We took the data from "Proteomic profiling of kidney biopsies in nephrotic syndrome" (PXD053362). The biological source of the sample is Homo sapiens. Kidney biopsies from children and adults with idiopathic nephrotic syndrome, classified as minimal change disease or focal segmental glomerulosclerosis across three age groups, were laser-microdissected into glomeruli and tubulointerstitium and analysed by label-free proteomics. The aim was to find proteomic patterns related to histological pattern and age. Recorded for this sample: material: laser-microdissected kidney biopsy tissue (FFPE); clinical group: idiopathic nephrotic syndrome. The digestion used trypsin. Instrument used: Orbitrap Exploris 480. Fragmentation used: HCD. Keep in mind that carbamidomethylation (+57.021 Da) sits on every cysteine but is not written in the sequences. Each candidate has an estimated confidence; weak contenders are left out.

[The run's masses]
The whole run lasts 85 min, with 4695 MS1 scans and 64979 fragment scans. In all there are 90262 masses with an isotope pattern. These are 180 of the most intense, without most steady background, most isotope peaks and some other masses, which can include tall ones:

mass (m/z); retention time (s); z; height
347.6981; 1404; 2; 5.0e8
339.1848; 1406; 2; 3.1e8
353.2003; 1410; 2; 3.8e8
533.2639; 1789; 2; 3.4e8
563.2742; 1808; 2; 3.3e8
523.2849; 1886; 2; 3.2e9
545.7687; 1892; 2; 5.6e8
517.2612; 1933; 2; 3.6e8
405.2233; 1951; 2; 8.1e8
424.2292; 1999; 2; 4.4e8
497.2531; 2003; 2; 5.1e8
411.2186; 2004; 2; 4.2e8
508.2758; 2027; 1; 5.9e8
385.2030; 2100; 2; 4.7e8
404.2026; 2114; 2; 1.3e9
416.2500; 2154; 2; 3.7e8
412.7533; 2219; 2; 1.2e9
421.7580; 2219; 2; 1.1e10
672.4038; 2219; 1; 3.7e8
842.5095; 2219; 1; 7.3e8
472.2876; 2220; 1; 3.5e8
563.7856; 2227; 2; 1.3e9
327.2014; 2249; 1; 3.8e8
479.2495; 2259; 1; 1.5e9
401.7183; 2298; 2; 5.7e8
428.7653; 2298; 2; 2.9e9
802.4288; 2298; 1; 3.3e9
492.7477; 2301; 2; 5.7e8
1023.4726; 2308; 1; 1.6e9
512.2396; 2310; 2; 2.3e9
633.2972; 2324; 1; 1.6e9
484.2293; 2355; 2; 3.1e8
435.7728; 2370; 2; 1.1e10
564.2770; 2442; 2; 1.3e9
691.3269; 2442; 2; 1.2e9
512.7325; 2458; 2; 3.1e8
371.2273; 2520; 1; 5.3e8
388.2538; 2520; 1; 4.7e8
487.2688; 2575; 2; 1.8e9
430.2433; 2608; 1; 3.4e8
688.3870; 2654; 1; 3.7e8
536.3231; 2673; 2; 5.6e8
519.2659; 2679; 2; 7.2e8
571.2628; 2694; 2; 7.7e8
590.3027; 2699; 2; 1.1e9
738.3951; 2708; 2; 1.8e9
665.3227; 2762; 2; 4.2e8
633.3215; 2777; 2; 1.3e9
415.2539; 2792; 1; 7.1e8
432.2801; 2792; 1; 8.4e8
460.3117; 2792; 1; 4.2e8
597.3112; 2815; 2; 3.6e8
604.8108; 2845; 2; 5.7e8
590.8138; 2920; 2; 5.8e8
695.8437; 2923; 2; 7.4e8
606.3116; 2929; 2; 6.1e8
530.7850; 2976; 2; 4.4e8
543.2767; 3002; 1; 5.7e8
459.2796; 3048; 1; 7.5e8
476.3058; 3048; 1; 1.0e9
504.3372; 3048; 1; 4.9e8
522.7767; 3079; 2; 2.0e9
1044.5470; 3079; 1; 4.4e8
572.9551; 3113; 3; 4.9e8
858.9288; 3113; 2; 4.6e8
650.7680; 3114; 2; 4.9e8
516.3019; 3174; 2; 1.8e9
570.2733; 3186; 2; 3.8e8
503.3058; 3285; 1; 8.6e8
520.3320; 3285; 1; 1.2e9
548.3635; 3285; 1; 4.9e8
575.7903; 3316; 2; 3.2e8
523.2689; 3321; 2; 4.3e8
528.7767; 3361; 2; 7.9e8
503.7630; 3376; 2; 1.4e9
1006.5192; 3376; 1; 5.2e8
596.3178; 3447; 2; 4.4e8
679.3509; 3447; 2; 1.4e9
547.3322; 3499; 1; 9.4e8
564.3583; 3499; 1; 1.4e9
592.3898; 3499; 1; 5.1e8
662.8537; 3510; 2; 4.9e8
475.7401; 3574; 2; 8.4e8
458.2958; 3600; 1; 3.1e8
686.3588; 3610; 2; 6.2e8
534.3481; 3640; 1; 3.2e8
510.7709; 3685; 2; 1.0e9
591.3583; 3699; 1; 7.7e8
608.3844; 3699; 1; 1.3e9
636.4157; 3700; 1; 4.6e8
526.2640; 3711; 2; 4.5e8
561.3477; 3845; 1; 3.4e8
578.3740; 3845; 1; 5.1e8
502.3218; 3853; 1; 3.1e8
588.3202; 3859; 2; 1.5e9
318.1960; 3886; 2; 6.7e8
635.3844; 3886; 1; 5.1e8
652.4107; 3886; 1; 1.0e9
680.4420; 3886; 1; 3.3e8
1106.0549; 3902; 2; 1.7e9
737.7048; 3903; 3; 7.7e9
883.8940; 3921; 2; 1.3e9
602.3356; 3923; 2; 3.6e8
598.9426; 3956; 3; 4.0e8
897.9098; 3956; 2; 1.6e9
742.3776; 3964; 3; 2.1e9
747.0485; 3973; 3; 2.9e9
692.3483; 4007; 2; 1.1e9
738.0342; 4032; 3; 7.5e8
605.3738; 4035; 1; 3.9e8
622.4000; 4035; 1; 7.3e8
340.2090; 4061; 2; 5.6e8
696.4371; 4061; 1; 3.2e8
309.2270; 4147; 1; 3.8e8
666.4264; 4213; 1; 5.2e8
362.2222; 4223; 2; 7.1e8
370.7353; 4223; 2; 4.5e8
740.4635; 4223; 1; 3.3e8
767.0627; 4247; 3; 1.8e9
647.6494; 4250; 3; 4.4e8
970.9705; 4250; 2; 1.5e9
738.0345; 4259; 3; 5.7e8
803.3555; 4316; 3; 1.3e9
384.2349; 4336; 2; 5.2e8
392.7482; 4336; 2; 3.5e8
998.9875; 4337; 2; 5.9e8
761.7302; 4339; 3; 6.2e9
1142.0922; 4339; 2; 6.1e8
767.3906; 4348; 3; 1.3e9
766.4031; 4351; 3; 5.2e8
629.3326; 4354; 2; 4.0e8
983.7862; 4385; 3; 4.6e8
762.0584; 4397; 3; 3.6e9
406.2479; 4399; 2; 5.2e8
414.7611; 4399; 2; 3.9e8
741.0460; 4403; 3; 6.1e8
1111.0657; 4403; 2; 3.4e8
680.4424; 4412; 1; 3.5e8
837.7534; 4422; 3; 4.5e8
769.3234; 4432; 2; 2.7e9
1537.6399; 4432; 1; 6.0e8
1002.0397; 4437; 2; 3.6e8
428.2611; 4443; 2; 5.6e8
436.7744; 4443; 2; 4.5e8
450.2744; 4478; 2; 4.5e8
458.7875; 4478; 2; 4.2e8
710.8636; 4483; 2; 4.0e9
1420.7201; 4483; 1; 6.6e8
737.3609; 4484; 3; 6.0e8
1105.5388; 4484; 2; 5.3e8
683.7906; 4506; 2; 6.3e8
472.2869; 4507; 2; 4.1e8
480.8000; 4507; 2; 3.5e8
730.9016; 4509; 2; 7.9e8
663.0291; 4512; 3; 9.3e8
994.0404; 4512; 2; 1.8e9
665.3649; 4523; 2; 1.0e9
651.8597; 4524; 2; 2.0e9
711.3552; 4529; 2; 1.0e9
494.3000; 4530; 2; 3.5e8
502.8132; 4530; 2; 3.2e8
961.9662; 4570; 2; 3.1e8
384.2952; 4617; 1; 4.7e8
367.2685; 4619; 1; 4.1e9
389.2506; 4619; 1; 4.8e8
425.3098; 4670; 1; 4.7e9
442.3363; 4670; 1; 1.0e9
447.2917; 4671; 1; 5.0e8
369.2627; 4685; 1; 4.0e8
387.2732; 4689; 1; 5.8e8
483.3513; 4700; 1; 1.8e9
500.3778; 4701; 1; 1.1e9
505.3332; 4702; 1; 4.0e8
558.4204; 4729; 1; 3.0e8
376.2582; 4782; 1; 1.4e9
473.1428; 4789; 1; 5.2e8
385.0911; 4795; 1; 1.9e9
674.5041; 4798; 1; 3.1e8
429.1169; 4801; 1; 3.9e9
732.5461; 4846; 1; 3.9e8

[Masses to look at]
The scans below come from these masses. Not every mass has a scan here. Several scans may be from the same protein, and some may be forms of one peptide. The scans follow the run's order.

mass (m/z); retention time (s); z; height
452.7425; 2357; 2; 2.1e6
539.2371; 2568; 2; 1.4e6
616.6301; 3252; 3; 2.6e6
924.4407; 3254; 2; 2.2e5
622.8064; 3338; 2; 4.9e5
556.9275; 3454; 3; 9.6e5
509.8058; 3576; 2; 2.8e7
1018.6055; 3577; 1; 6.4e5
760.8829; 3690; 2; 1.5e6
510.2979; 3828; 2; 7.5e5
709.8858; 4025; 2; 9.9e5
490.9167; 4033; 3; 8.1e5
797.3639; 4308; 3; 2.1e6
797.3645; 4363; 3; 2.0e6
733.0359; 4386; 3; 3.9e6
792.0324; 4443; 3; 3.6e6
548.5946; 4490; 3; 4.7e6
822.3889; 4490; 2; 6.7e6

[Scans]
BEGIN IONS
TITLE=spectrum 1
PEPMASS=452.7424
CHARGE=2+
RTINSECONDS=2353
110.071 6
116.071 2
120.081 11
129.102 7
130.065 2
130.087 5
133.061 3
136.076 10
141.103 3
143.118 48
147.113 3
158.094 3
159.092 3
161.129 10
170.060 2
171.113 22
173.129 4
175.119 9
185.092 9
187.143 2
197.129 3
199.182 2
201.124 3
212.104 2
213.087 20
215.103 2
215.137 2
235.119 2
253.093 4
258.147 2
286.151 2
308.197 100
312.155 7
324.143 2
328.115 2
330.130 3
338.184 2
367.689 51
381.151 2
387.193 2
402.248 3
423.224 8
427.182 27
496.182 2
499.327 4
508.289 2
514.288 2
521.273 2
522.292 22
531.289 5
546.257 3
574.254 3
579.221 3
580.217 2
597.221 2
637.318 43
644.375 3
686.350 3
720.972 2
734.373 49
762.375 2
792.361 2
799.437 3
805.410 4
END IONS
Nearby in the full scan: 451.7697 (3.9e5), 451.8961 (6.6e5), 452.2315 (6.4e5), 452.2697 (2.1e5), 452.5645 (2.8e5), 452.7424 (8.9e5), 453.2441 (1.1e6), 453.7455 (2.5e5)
What it could be: unknown

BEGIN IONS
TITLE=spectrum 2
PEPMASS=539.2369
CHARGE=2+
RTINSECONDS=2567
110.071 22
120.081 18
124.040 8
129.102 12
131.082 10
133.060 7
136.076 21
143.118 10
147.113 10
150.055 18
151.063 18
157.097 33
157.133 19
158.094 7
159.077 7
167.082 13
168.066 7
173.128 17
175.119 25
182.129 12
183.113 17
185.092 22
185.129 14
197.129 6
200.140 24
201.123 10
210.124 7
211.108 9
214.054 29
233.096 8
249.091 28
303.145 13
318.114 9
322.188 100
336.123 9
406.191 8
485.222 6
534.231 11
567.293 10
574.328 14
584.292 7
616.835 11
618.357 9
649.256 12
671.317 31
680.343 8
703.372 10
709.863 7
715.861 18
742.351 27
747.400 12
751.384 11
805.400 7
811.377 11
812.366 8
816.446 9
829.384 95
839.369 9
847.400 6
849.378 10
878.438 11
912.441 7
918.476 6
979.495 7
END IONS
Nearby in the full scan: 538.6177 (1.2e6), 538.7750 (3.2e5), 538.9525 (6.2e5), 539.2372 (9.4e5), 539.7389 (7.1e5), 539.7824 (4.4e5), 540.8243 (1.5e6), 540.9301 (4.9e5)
What it could be:
* TM(+15.99)SASFDFR 0.99
Peak labels:
  120.081 Imm-F
  158.094 y1-NH3
  175.119 y1
  185.092 b2-CH4SO
  249.091 b2
  318.114 b3-H2O
  322.188 y2
  336.123 b3
  406.191 y7-H2O++
  671.317 y5
  742.351 y6
  811.377 y7-H2O
  812.366 y7-NH3
  829.384 y7

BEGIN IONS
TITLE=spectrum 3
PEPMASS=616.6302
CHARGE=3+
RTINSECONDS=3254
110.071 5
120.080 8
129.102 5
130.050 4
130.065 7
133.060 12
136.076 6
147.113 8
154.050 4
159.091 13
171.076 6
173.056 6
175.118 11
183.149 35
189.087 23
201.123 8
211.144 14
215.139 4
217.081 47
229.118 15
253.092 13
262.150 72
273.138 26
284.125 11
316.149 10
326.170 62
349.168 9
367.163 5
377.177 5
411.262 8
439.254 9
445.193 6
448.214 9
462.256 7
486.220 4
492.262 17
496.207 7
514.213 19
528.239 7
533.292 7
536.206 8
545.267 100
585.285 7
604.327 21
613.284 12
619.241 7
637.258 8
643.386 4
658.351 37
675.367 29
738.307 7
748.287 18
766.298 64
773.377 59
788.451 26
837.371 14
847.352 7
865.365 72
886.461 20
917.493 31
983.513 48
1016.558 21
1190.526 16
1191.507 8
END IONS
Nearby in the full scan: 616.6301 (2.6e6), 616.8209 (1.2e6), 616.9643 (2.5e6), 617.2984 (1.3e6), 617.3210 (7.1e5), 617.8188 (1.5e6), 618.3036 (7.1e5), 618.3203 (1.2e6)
What it could be:
* DHPGETEVPLDLPADSR 0.99
Peak labels:
  110.071 Imm-H
  175.118 y1
  183.149 internal-PL-CO
  201.123 internal-EV-CO
  211.144 internal-PL
  229.118 internal-EV
  253.092 b2
  262.150 y2
  273.138 y5++
  284.125 internal-PGE
  326.170 internal-EVP
  377.177 y3
  439.254 internal-EVPL
  448.214 y4
  492.262 y9++
  514.213 internal-PGETE
  528.239 y5-NH3
  536.206 b5
  545.267 y5
  613.284 internal-PGETEV
  619.241 b6-H2O
  637.258 b6
  658.351 y6
  738.307 a7
  748.287 b7-H2O
  766.298 b7
  773.377 y7
  837.371 a8
  847.352 b8-H2O
  865.365 b8
  886.461 y8
  983.513 y9
  1190.526 b11

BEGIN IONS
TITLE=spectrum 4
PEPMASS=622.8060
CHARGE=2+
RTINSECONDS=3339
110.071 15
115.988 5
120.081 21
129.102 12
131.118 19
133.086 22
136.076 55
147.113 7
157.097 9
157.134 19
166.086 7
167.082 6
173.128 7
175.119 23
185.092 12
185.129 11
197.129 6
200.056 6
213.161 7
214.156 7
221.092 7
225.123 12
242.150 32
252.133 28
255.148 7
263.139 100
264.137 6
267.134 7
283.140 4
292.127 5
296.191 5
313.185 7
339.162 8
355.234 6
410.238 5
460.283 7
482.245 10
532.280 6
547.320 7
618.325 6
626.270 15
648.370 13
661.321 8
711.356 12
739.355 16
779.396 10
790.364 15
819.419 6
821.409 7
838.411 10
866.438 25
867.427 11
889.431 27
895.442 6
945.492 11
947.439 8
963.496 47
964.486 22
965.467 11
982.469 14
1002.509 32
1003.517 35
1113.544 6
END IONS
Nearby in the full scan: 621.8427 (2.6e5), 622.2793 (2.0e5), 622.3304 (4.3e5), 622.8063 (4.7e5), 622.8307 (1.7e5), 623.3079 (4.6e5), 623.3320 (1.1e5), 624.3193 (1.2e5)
What it could be:
* YGGPNHIVGSPF 0.99
Peak labels:
  110.071 Imm-H
  120.081 Imm-F
  136.076 Imm-Y
  166.086 y1
  221.092 b2
  263.139 y2
  532.280 y11-H2O++
  626.270 b6
  711.356 a7
  739.355 b7
  821.409 b8-NH3
  838.411 b8
  895.442 b9
  982.469 b10

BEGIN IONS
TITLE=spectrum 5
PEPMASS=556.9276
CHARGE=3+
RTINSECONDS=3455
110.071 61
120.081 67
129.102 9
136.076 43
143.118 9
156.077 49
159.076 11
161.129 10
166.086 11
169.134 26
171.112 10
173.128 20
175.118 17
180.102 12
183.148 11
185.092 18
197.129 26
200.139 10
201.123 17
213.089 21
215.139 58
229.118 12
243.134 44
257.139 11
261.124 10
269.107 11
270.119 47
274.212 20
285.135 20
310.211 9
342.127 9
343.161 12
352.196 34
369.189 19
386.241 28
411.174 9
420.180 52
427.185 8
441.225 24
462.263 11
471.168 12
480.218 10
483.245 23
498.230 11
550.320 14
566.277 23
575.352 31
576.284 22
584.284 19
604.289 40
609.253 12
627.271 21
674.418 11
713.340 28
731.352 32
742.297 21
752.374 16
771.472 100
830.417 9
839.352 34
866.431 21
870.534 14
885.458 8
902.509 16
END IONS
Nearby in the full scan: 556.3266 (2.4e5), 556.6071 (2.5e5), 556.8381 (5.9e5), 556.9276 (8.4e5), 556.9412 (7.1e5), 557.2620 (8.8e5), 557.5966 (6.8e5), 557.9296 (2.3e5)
What it could be:
* TIHMTFVPDEEVGGH 0.99
Peak labels:
  110.071 Imm-H
  120.081 Imm-F
  156.077 y1
  185.092 internal-PD-CO
  197.129 b2-H2O
  201.123 internal-EV-CO
  213.089 internal-PD
  215.139 b2
  229.118 internal-EV
  269.107 internal-HM
  270.119 y3
  342.127 internal-PDE
  343.161 internal-EVGG
  352.196 b3
  369.189 y4
  411.174 y8-H2O++
  420.180 y8++
  471.168 internal-PDEE
  480.218 y5-H2O
  498.230 y5
  566.277 b5-H2O
  584.284 b5
  609.253 y6-H2O
  627.271 y6
  713.340 b6-H2O
  731.352 b6
  742.297 y7
  830.417 b7
  839.352 y8

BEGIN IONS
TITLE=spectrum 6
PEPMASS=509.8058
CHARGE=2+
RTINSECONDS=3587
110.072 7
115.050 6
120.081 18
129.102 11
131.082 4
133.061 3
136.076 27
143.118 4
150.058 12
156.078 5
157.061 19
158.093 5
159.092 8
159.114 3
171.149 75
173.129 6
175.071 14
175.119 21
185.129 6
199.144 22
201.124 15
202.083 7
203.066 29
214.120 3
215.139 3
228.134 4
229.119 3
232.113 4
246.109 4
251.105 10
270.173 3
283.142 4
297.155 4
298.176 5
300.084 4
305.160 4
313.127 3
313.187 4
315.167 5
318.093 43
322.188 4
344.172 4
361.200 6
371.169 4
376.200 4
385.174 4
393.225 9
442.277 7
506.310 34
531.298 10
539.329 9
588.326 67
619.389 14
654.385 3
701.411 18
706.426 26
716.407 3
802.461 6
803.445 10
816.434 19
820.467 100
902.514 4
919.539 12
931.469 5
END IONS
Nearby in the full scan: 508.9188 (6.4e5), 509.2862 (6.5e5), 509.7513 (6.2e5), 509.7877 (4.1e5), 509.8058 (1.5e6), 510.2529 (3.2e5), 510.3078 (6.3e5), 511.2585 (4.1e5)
What it could be:
* VVNSILAFR 0.99
Peak labels:
  120.081 Imm-F
  158.093 y1-NH3
  171.149 a2
  173.129 internal-SI-CO
  175.119 y1
  185.129 internal-LA
  199.144 b2
  201.124 internal-SI
  202.083 internal-NS
  214.120 internal-VN
  297.155 internal-NSI-H2O
  305.160 y2-NH3
  313.187 b3
  315.167 internal-NSI
  322.188 y2
  376.200 y3-NH3
  393.225 y3
  506.310 y4
  619.389 y5
  706.426 y6
  802.461 y7-H2O
  803.445 y7-NH3
  820.467 y7
  902.514 y8-NH3
  919.539 y8
Probably co-isolated: SDDLGGLWR (2+), giving b2 203.066, b3 318.093, y2 361.200, y5 588.326, y6 701.411, y7 816.434, y8 931.469

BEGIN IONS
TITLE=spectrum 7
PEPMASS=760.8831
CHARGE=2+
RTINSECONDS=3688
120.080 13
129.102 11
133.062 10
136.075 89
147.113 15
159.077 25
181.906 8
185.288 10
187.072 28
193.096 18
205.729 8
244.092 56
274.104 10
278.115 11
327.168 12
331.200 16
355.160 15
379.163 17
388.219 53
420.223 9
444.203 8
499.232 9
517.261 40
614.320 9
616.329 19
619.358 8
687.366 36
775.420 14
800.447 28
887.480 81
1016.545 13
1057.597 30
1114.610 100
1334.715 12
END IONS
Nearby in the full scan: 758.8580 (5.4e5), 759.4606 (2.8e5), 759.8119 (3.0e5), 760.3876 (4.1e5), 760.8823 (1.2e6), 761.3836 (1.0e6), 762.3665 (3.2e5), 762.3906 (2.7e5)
What it could be:
* DAGYGGISLAVEGPSK 0.99
Peak labels:
  129.102 y1-H2O
  136.075 Imm-Y
  147.113 y1
  159.077 a2
  187.072 b2
  244.092 b3
  278.115 internal-GYG
  331.200 y3
  388.219 y4
  517.261 y5
  616.329 y6
  687.366 y7
  800.447 y8
  887.480 y9
  1057.597 y11
  1114.610 y12
  1334.715 y14

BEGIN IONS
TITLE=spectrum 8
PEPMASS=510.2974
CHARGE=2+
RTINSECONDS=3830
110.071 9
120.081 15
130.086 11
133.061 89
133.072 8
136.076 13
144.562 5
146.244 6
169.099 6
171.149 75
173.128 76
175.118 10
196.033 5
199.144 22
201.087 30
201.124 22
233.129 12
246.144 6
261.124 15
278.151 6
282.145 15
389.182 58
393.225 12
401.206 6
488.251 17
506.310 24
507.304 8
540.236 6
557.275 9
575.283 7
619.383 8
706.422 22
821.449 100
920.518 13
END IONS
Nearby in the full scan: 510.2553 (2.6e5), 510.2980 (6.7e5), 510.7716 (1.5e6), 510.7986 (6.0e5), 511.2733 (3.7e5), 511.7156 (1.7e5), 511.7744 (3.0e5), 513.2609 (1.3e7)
Against scan 6, this peptide measures about 0.98 Da heavier. Shared peaks include scan 6's b2, y1, y3, y4, y5 and y6. Shifted by that mass: scan 6's y7 to 821.449, y8 to 920.518.
What it could be:
* VVN(+0.98)SILAFR 0.99
Peak labels:
  120.081 Imm-F
  171.149 a2
  173.128 internal-SI-CO
  175.118 y1
  199.144 b2
  201.124 internal-SI
  393.225 y3
  401.206 b4
  506.310 y4
  619.383 y5
  706.422 y6
  821.449 y7
  920.518 y8

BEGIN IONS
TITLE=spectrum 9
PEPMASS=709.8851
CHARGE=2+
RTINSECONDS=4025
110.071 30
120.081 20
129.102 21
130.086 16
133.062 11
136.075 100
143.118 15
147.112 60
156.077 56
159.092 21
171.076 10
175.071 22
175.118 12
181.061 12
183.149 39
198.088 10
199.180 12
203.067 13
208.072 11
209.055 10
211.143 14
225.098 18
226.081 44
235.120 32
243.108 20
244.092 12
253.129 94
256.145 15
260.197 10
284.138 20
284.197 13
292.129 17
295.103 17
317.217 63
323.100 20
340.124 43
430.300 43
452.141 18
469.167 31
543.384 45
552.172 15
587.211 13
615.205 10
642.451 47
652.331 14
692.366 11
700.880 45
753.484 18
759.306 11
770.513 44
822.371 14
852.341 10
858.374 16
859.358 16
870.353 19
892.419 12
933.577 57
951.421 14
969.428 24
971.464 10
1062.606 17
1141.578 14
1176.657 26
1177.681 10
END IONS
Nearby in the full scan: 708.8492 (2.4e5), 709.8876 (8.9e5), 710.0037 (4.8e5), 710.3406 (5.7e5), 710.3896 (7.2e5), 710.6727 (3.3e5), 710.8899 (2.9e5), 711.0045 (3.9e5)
What it could be:
* QNNEYQVLLGIK 0.99
Peak labels:
  129.102 y1-H2O
  130.086 y1-NH3
  136.075 Imm-Y
  147.112 y1
  225.098 b2-H2O
  226.081 b2-NH3
  243.108 b2
  244.092 internal-NE
  260.197 y2
  284.197 internal-LLG
  292.129 internal-YQ
  317.217 y3
  340.124 b3-NH3
  430.300 y4
  469.167 b4-NH3
  543.384 y5
  642.451 y6
  700.880 parent-H2O++
  753.484 y7-NH3
  759.306 b6-H2O
  770.513 y7
  858.374 b7-H2O
  859.358 b7-NH3
  933.577 y8
  971.464 b8-H2O
  1062.606 y9
  1176.657 y10

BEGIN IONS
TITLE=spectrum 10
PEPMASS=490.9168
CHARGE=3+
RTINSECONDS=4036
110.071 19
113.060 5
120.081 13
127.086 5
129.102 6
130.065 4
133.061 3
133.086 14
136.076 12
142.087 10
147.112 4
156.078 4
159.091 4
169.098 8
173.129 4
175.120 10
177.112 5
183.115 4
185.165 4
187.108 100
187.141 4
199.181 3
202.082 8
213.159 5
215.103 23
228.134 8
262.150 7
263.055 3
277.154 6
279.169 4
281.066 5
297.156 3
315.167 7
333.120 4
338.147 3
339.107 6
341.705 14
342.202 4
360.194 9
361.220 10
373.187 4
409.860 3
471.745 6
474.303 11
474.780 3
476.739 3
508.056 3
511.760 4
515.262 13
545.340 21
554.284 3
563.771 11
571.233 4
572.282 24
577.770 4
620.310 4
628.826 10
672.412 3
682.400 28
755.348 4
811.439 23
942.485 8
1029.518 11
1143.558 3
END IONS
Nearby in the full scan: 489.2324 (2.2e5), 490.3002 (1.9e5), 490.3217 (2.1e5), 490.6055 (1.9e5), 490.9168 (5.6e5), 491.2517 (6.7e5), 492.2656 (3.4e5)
What it could be:
* DVINSMEHAIVSR 0.99
Peak labels:
  110.071 Imm-H
  175.120 y1
  185.165 internal-VI-CO
  187.108 a2
  202.082 internal-NS
  213.159 internal-VI
  215.103 b2
  228.134 internal-IN
  262.150 y2
  297.156 internal-INS-H2O
  315.167 internal-INS
  333.120 internal-NSM
  338.147 internal-EHA
  341.705 y6++
  361.220 y3
  471.745 y8++
  474.303 y4
  515.262 y9++
  545.340 y5
  563.771 y10-NH3++
  572.282 y10++
  620.310 y11-NH3++
  628.826 y11++
  682.400 y6
  811.439 y7
  942.485 y8
  1029.518 y9
  1143.558 y10

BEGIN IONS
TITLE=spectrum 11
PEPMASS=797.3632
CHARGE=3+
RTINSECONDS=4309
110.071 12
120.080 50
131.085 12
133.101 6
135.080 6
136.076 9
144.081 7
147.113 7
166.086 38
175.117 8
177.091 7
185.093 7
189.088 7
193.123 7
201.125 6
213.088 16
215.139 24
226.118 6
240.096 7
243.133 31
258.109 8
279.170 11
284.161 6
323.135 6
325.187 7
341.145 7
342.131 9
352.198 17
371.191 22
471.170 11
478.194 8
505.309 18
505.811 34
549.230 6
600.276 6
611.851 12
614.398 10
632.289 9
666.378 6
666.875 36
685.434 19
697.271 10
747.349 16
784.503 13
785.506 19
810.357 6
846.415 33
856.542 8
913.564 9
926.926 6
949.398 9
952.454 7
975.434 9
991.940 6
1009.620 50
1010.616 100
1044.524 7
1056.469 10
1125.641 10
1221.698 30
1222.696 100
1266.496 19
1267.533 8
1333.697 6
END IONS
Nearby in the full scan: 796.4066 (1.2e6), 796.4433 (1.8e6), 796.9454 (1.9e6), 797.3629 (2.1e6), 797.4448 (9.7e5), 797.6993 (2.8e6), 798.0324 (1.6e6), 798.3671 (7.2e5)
What it could be:
* TIHM(+15.99)TFVPDEEVGGHQGMELF 0.90
Peak labels:
  110.071 Imm-H
  120.080 Imm-F
  166.086 y1
  215.139 b2
  279.170 y2
  342.131 internal-PDE
  352.198 b3
  471.170 internal-PDEE
  600.276 b5
  747.349 b6
  846.415 b7
  975.434 y9
  991.940 b18++
  1056.469 b19++

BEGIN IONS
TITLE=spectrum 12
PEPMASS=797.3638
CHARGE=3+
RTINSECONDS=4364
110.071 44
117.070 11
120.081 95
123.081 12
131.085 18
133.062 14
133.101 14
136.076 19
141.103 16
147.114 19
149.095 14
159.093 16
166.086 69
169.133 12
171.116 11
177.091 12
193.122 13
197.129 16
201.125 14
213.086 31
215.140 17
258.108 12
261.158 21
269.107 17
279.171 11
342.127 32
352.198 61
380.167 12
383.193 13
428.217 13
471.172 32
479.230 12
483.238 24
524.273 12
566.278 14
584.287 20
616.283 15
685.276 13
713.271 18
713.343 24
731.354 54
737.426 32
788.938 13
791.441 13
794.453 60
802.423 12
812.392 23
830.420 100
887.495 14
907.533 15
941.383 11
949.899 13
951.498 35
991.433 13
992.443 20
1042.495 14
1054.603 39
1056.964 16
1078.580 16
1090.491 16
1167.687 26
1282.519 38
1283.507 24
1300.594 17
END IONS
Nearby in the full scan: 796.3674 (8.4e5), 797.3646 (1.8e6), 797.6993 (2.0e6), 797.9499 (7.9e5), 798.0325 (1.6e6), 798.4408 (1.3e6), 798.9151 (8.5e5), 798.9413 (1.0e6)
Same precursor as scan 11. A modification may sit on another residue here, which would move the fragments between the two sites. The peaks in common include scan 11's b2, b3, y1 and y2.
What it could be:
* TIHMTFVPDEEVGGHQGM(+15.99)ELF 0.95
Peak labels:
  110.071 Imm-H
  120.081 Imm-F
  166.086 y1
  197.129 b2-H2O
  213.086 internal-PD
  215.140 b2
  261.158 y2-H2O
  269.107 internal-HM
  279.171 y2
  342.127 internal-PDE
  352.198 b3
  380.167 internal-MTF
  471.172 internal-PDEE
  479.230 internal-MTFV
  483.238 b4
  566.278 b5-H2O
  584.287 b5
  713.343 b6-H2O
  731.354 b6
  802.423 a7
  830.420 b7
  991.433 y9
  1042.495 b9
  1090.491 y10
  1300.594 b11

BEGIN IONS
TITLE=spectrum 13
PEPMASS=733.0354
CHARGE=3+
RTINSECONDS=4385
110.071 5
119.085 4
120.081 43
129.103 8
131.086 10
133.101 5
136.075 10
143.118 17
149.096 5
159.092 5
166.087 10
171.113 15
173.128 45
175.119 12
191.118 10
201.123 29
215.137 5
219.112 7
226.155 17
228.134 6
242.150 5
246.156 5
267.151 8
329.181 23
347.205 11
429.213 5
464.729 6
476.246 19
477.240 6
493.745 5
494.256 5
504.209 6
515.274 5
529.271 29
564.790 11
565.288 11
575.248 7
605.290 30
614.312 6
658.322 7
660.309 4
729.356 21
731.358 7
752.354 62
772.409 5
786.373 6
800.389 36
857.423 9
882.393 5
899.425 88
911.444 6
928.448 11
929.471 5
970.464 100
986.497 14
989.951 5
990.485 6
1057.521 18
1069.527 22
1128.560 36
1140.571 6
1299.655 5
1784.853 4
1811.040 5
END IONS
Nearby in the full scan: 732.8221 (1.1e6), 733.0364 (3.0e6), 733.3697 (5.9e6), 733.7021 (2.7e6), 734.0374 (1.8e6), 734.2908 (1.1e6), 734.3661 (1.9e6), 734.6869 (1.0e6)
What it could be:
* TVQPKPDYGAAVAFFEETAR 0.99
Peak labels:
  120.081 Imm-F
  136.075 Imm-Y
  143.118 internal-AV-CO
  171.113 internal-AV
  173.128 a2
  175.119 y1
  191.118 internal-AF-CO
  201.123 b2
  219.112 internal-AF
  226.155 internal-PK
  228.134 internal-VQ
  242.150 internal-AAV
  246.156 y2
  329.181 b3
  347.205 y3
  476.246 y4
  493.745 b9++
  504.209 internal-PDYGA
  529.271 b10++
  564.790 b11++
  565.288 b11++ iso1
  575.248 internal-PDYGAA
  605.290 y5
  614.312 b12++
  658.322 internal-PKPDYG
  752.354 y6
  882.393 y7-NH3
  899.425 y7
  929.471 b8
  970.464 y8
  986.497 b9
  990.485 y18-NH3++
  1057.521 b10
  1069.527 y9
  1128.560 b11
  1140.571 y10

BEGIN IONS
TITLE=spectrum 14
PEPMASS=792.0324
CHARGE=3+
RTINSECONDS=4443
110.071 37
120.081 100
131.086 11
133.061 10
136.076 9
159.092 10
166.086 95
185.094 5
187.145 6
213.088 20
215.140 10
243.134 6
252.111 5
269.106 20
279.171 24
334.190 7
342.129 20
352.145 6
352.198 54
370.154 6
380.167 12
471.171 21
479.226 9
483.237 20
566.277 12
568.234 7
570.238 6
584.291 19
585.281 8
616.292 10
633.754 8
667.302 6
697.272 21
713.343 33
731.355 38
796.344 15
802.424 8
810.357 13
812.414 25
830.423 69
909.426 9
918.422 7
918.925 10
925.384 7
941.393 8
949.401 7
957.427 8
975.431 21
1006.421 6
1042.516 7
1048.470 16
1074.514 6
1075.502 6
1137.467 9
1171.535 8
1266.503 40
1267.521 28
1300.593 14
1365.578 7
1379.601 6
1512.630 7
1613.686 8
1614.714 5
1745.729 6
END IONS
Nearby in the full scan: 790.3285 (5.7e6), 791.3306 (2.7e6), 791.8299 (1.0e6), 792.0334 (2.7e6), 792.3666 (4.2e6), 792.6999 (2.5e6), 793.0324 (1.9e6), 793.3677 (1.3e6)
Against scan 11, this peptide measures about 15.99 Da lighter. Shared peaks include that scan's b2, b3, y1, y2 and y9. Shifted by that mass, divided by the ion's charge: that scan's b5 to 584.291, b6 to 731.355, b7 to 830.423, b19++ to 1048.470.
What it could be:
* TIHMTFVPDEEVGGHQGMELF 0.99
Peak labels:
  110.071 Imm-H
  120.081 Imm-F
  166.086 y1
  185.094 internal-PD-CO
  187.145 a2
  213.088 internal-PD
  215.140 b2
  243.134 internal-EL
  252.111 internal-GGH
  269.106 internal-HM
  279.171 y2
  334.190 b3-H2O
  342.129 internal-PDE
  352.145 internal-HMT-H2O
  352.198 b3
  370.154 internal-HMT
  380.167 internal-MTF
  471.171 internal-PDEE
  483.237 b4
  566.277 b5-H2O
  570.238 internal-PDEEV
  584.291 b5
  713.343 b6-H2O
  731.355 b6
  812.414 b7-H2O
  830.423 b7
  909.426 b17-H2O++
  918.422 y8
  957.427 y9-H2O
  975.431 y9
  1042.516 b9
  1048.470 b19++
  1074.514 y10
  1171.535 b10
  1300.593 b11

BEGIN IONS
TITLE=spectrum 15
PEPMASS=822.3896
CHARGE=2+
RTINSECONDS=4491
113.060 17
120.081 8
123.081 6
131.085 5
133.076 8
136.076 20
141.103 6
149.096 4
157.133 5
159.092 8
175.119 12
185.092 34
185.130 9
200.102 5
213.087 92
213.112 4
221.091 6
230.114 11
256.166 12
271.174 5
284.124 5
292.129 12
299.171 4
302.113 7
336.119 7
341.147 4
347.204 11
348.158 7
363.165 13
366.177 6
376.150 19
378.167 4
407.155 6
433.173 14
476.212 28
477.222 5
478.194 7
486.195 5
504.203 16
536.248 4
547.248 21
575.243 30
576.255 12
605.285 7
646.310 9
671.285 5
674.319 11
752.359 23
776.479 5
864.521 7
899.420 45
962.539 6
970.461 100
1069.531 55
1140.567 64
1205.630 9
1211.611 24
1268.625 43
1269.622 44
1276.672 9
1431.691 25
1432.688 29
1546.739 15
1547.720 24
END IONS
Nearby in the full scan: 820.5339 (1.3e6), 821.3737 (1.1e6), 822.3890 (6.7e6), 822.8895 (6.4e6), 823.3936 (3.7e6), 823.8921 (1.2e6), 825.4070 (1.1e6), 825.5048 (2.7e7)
Compared with scan 13, this peptide measures about 553.32 Da lighter. Recurring here: scan 13's y1, y3, y5, y6, y7, y8, y9 and y10. Shifted by that mass: scan 13's b8 to 376.150 (b3 here), b9 to 433.173 (b4 here), b10 to 504.203 (b5 here), b11 to 575.243 (b6 here).
What it could be:
* PDYGAAVAFFEETAR 0.99
Peak labels:
  120.081 Imm-F
  136.076 Imm-Y
  175.119 y1
  185.092 a2
  200.102 internal-GAA
  213.087 b2
  221.091 internal-YG
  292.129 internal-YGA
  299.171 internal-GAAV
  336.119 internal-DYG
  347.204 y3
  348.158 a3
  363.165 internal-YGAA
  376.150 b3
  407.155 internal-DYGA
  433.173 b4
  476.212 a5
  477.222 y8-NH3++
  486.195 b5-H2O
  504.203 b5
  547.248 a6
  575.243 b6
  605.285 y5
  674.319 b7
  752.359 y6
  899.420 y7
  970.461 y8
  1069.531 y9
  1140.567 y10
  1211.611 y11
  1268.625 y12
  1269.622 y12 iso1
  1431.691 y13
  1432.688 y13 iso1
  1546.739 y14

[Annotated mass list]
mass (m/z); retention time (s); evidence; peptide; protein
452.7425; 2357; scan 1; unknown; -
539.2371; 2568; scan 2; TM(+15.99)SASFDFR; ACY1
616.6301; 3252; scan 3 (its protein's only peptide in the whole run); DHPGETEVPLDLPADSR; SLC13A3 (rests on one peptide)
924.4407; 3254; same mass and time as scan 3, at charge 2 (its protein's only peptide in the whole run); DHPGETEVPLDLPADSR; SLC13A3 (rests on one peptide)
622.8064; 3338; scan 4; YGGPNHIVGSPF; FLNB
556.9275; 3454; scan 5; TIHMTFVPDEEVGGH; ACY1
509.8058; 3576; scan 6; VVNSILAFR; ACY1
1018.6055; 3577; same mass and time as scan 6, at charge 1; VVNSILAFR; ACY1
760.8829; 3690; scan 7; DAGYGGISLAVEGPSK; FLNB
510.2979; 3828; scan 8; VVN(+0.98)SILAFR; ACY1
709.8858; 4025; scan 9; QNNEYQVLLGIK; KRT23 (or a close relative), a contaminant
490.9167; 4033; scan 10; DVINSMEHAIVSR; SDR9C7
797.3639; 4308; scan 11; TIHM(+15.99)TFVPDEEVGGHQGMELF; ACY1
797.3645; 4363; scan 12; TIHMTFVPDEEVGGHQGM(+15.99)ELF; ACY1
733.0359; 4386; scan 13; TVQPKPDYGAAVAFFEETAR; ACY1
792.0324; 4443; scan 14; TIHMTFVPDEEVGGHQGMELF; ACY1
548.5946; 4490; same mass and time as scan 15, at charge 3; PDYGAAVAFFEETAR; ACY1
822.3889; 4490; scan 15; PDYGAAVAFFEETAR; ACY1

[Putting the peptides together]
- Scans 2, 5, 6, 8, 11, 12, 13, 14 and 15: 6 peptides of Aminoacylase-1 (ACY1, Q03154). These scans cover residues 24-43, 138-158, 222-230 and 268-276 of its 408 residues.
- Scans 4 and 7: 2 peptides of Filamin-B (FLNB, O75369). These scans cover residues 2029-2044 and 2456-2467 of its 2602 residues.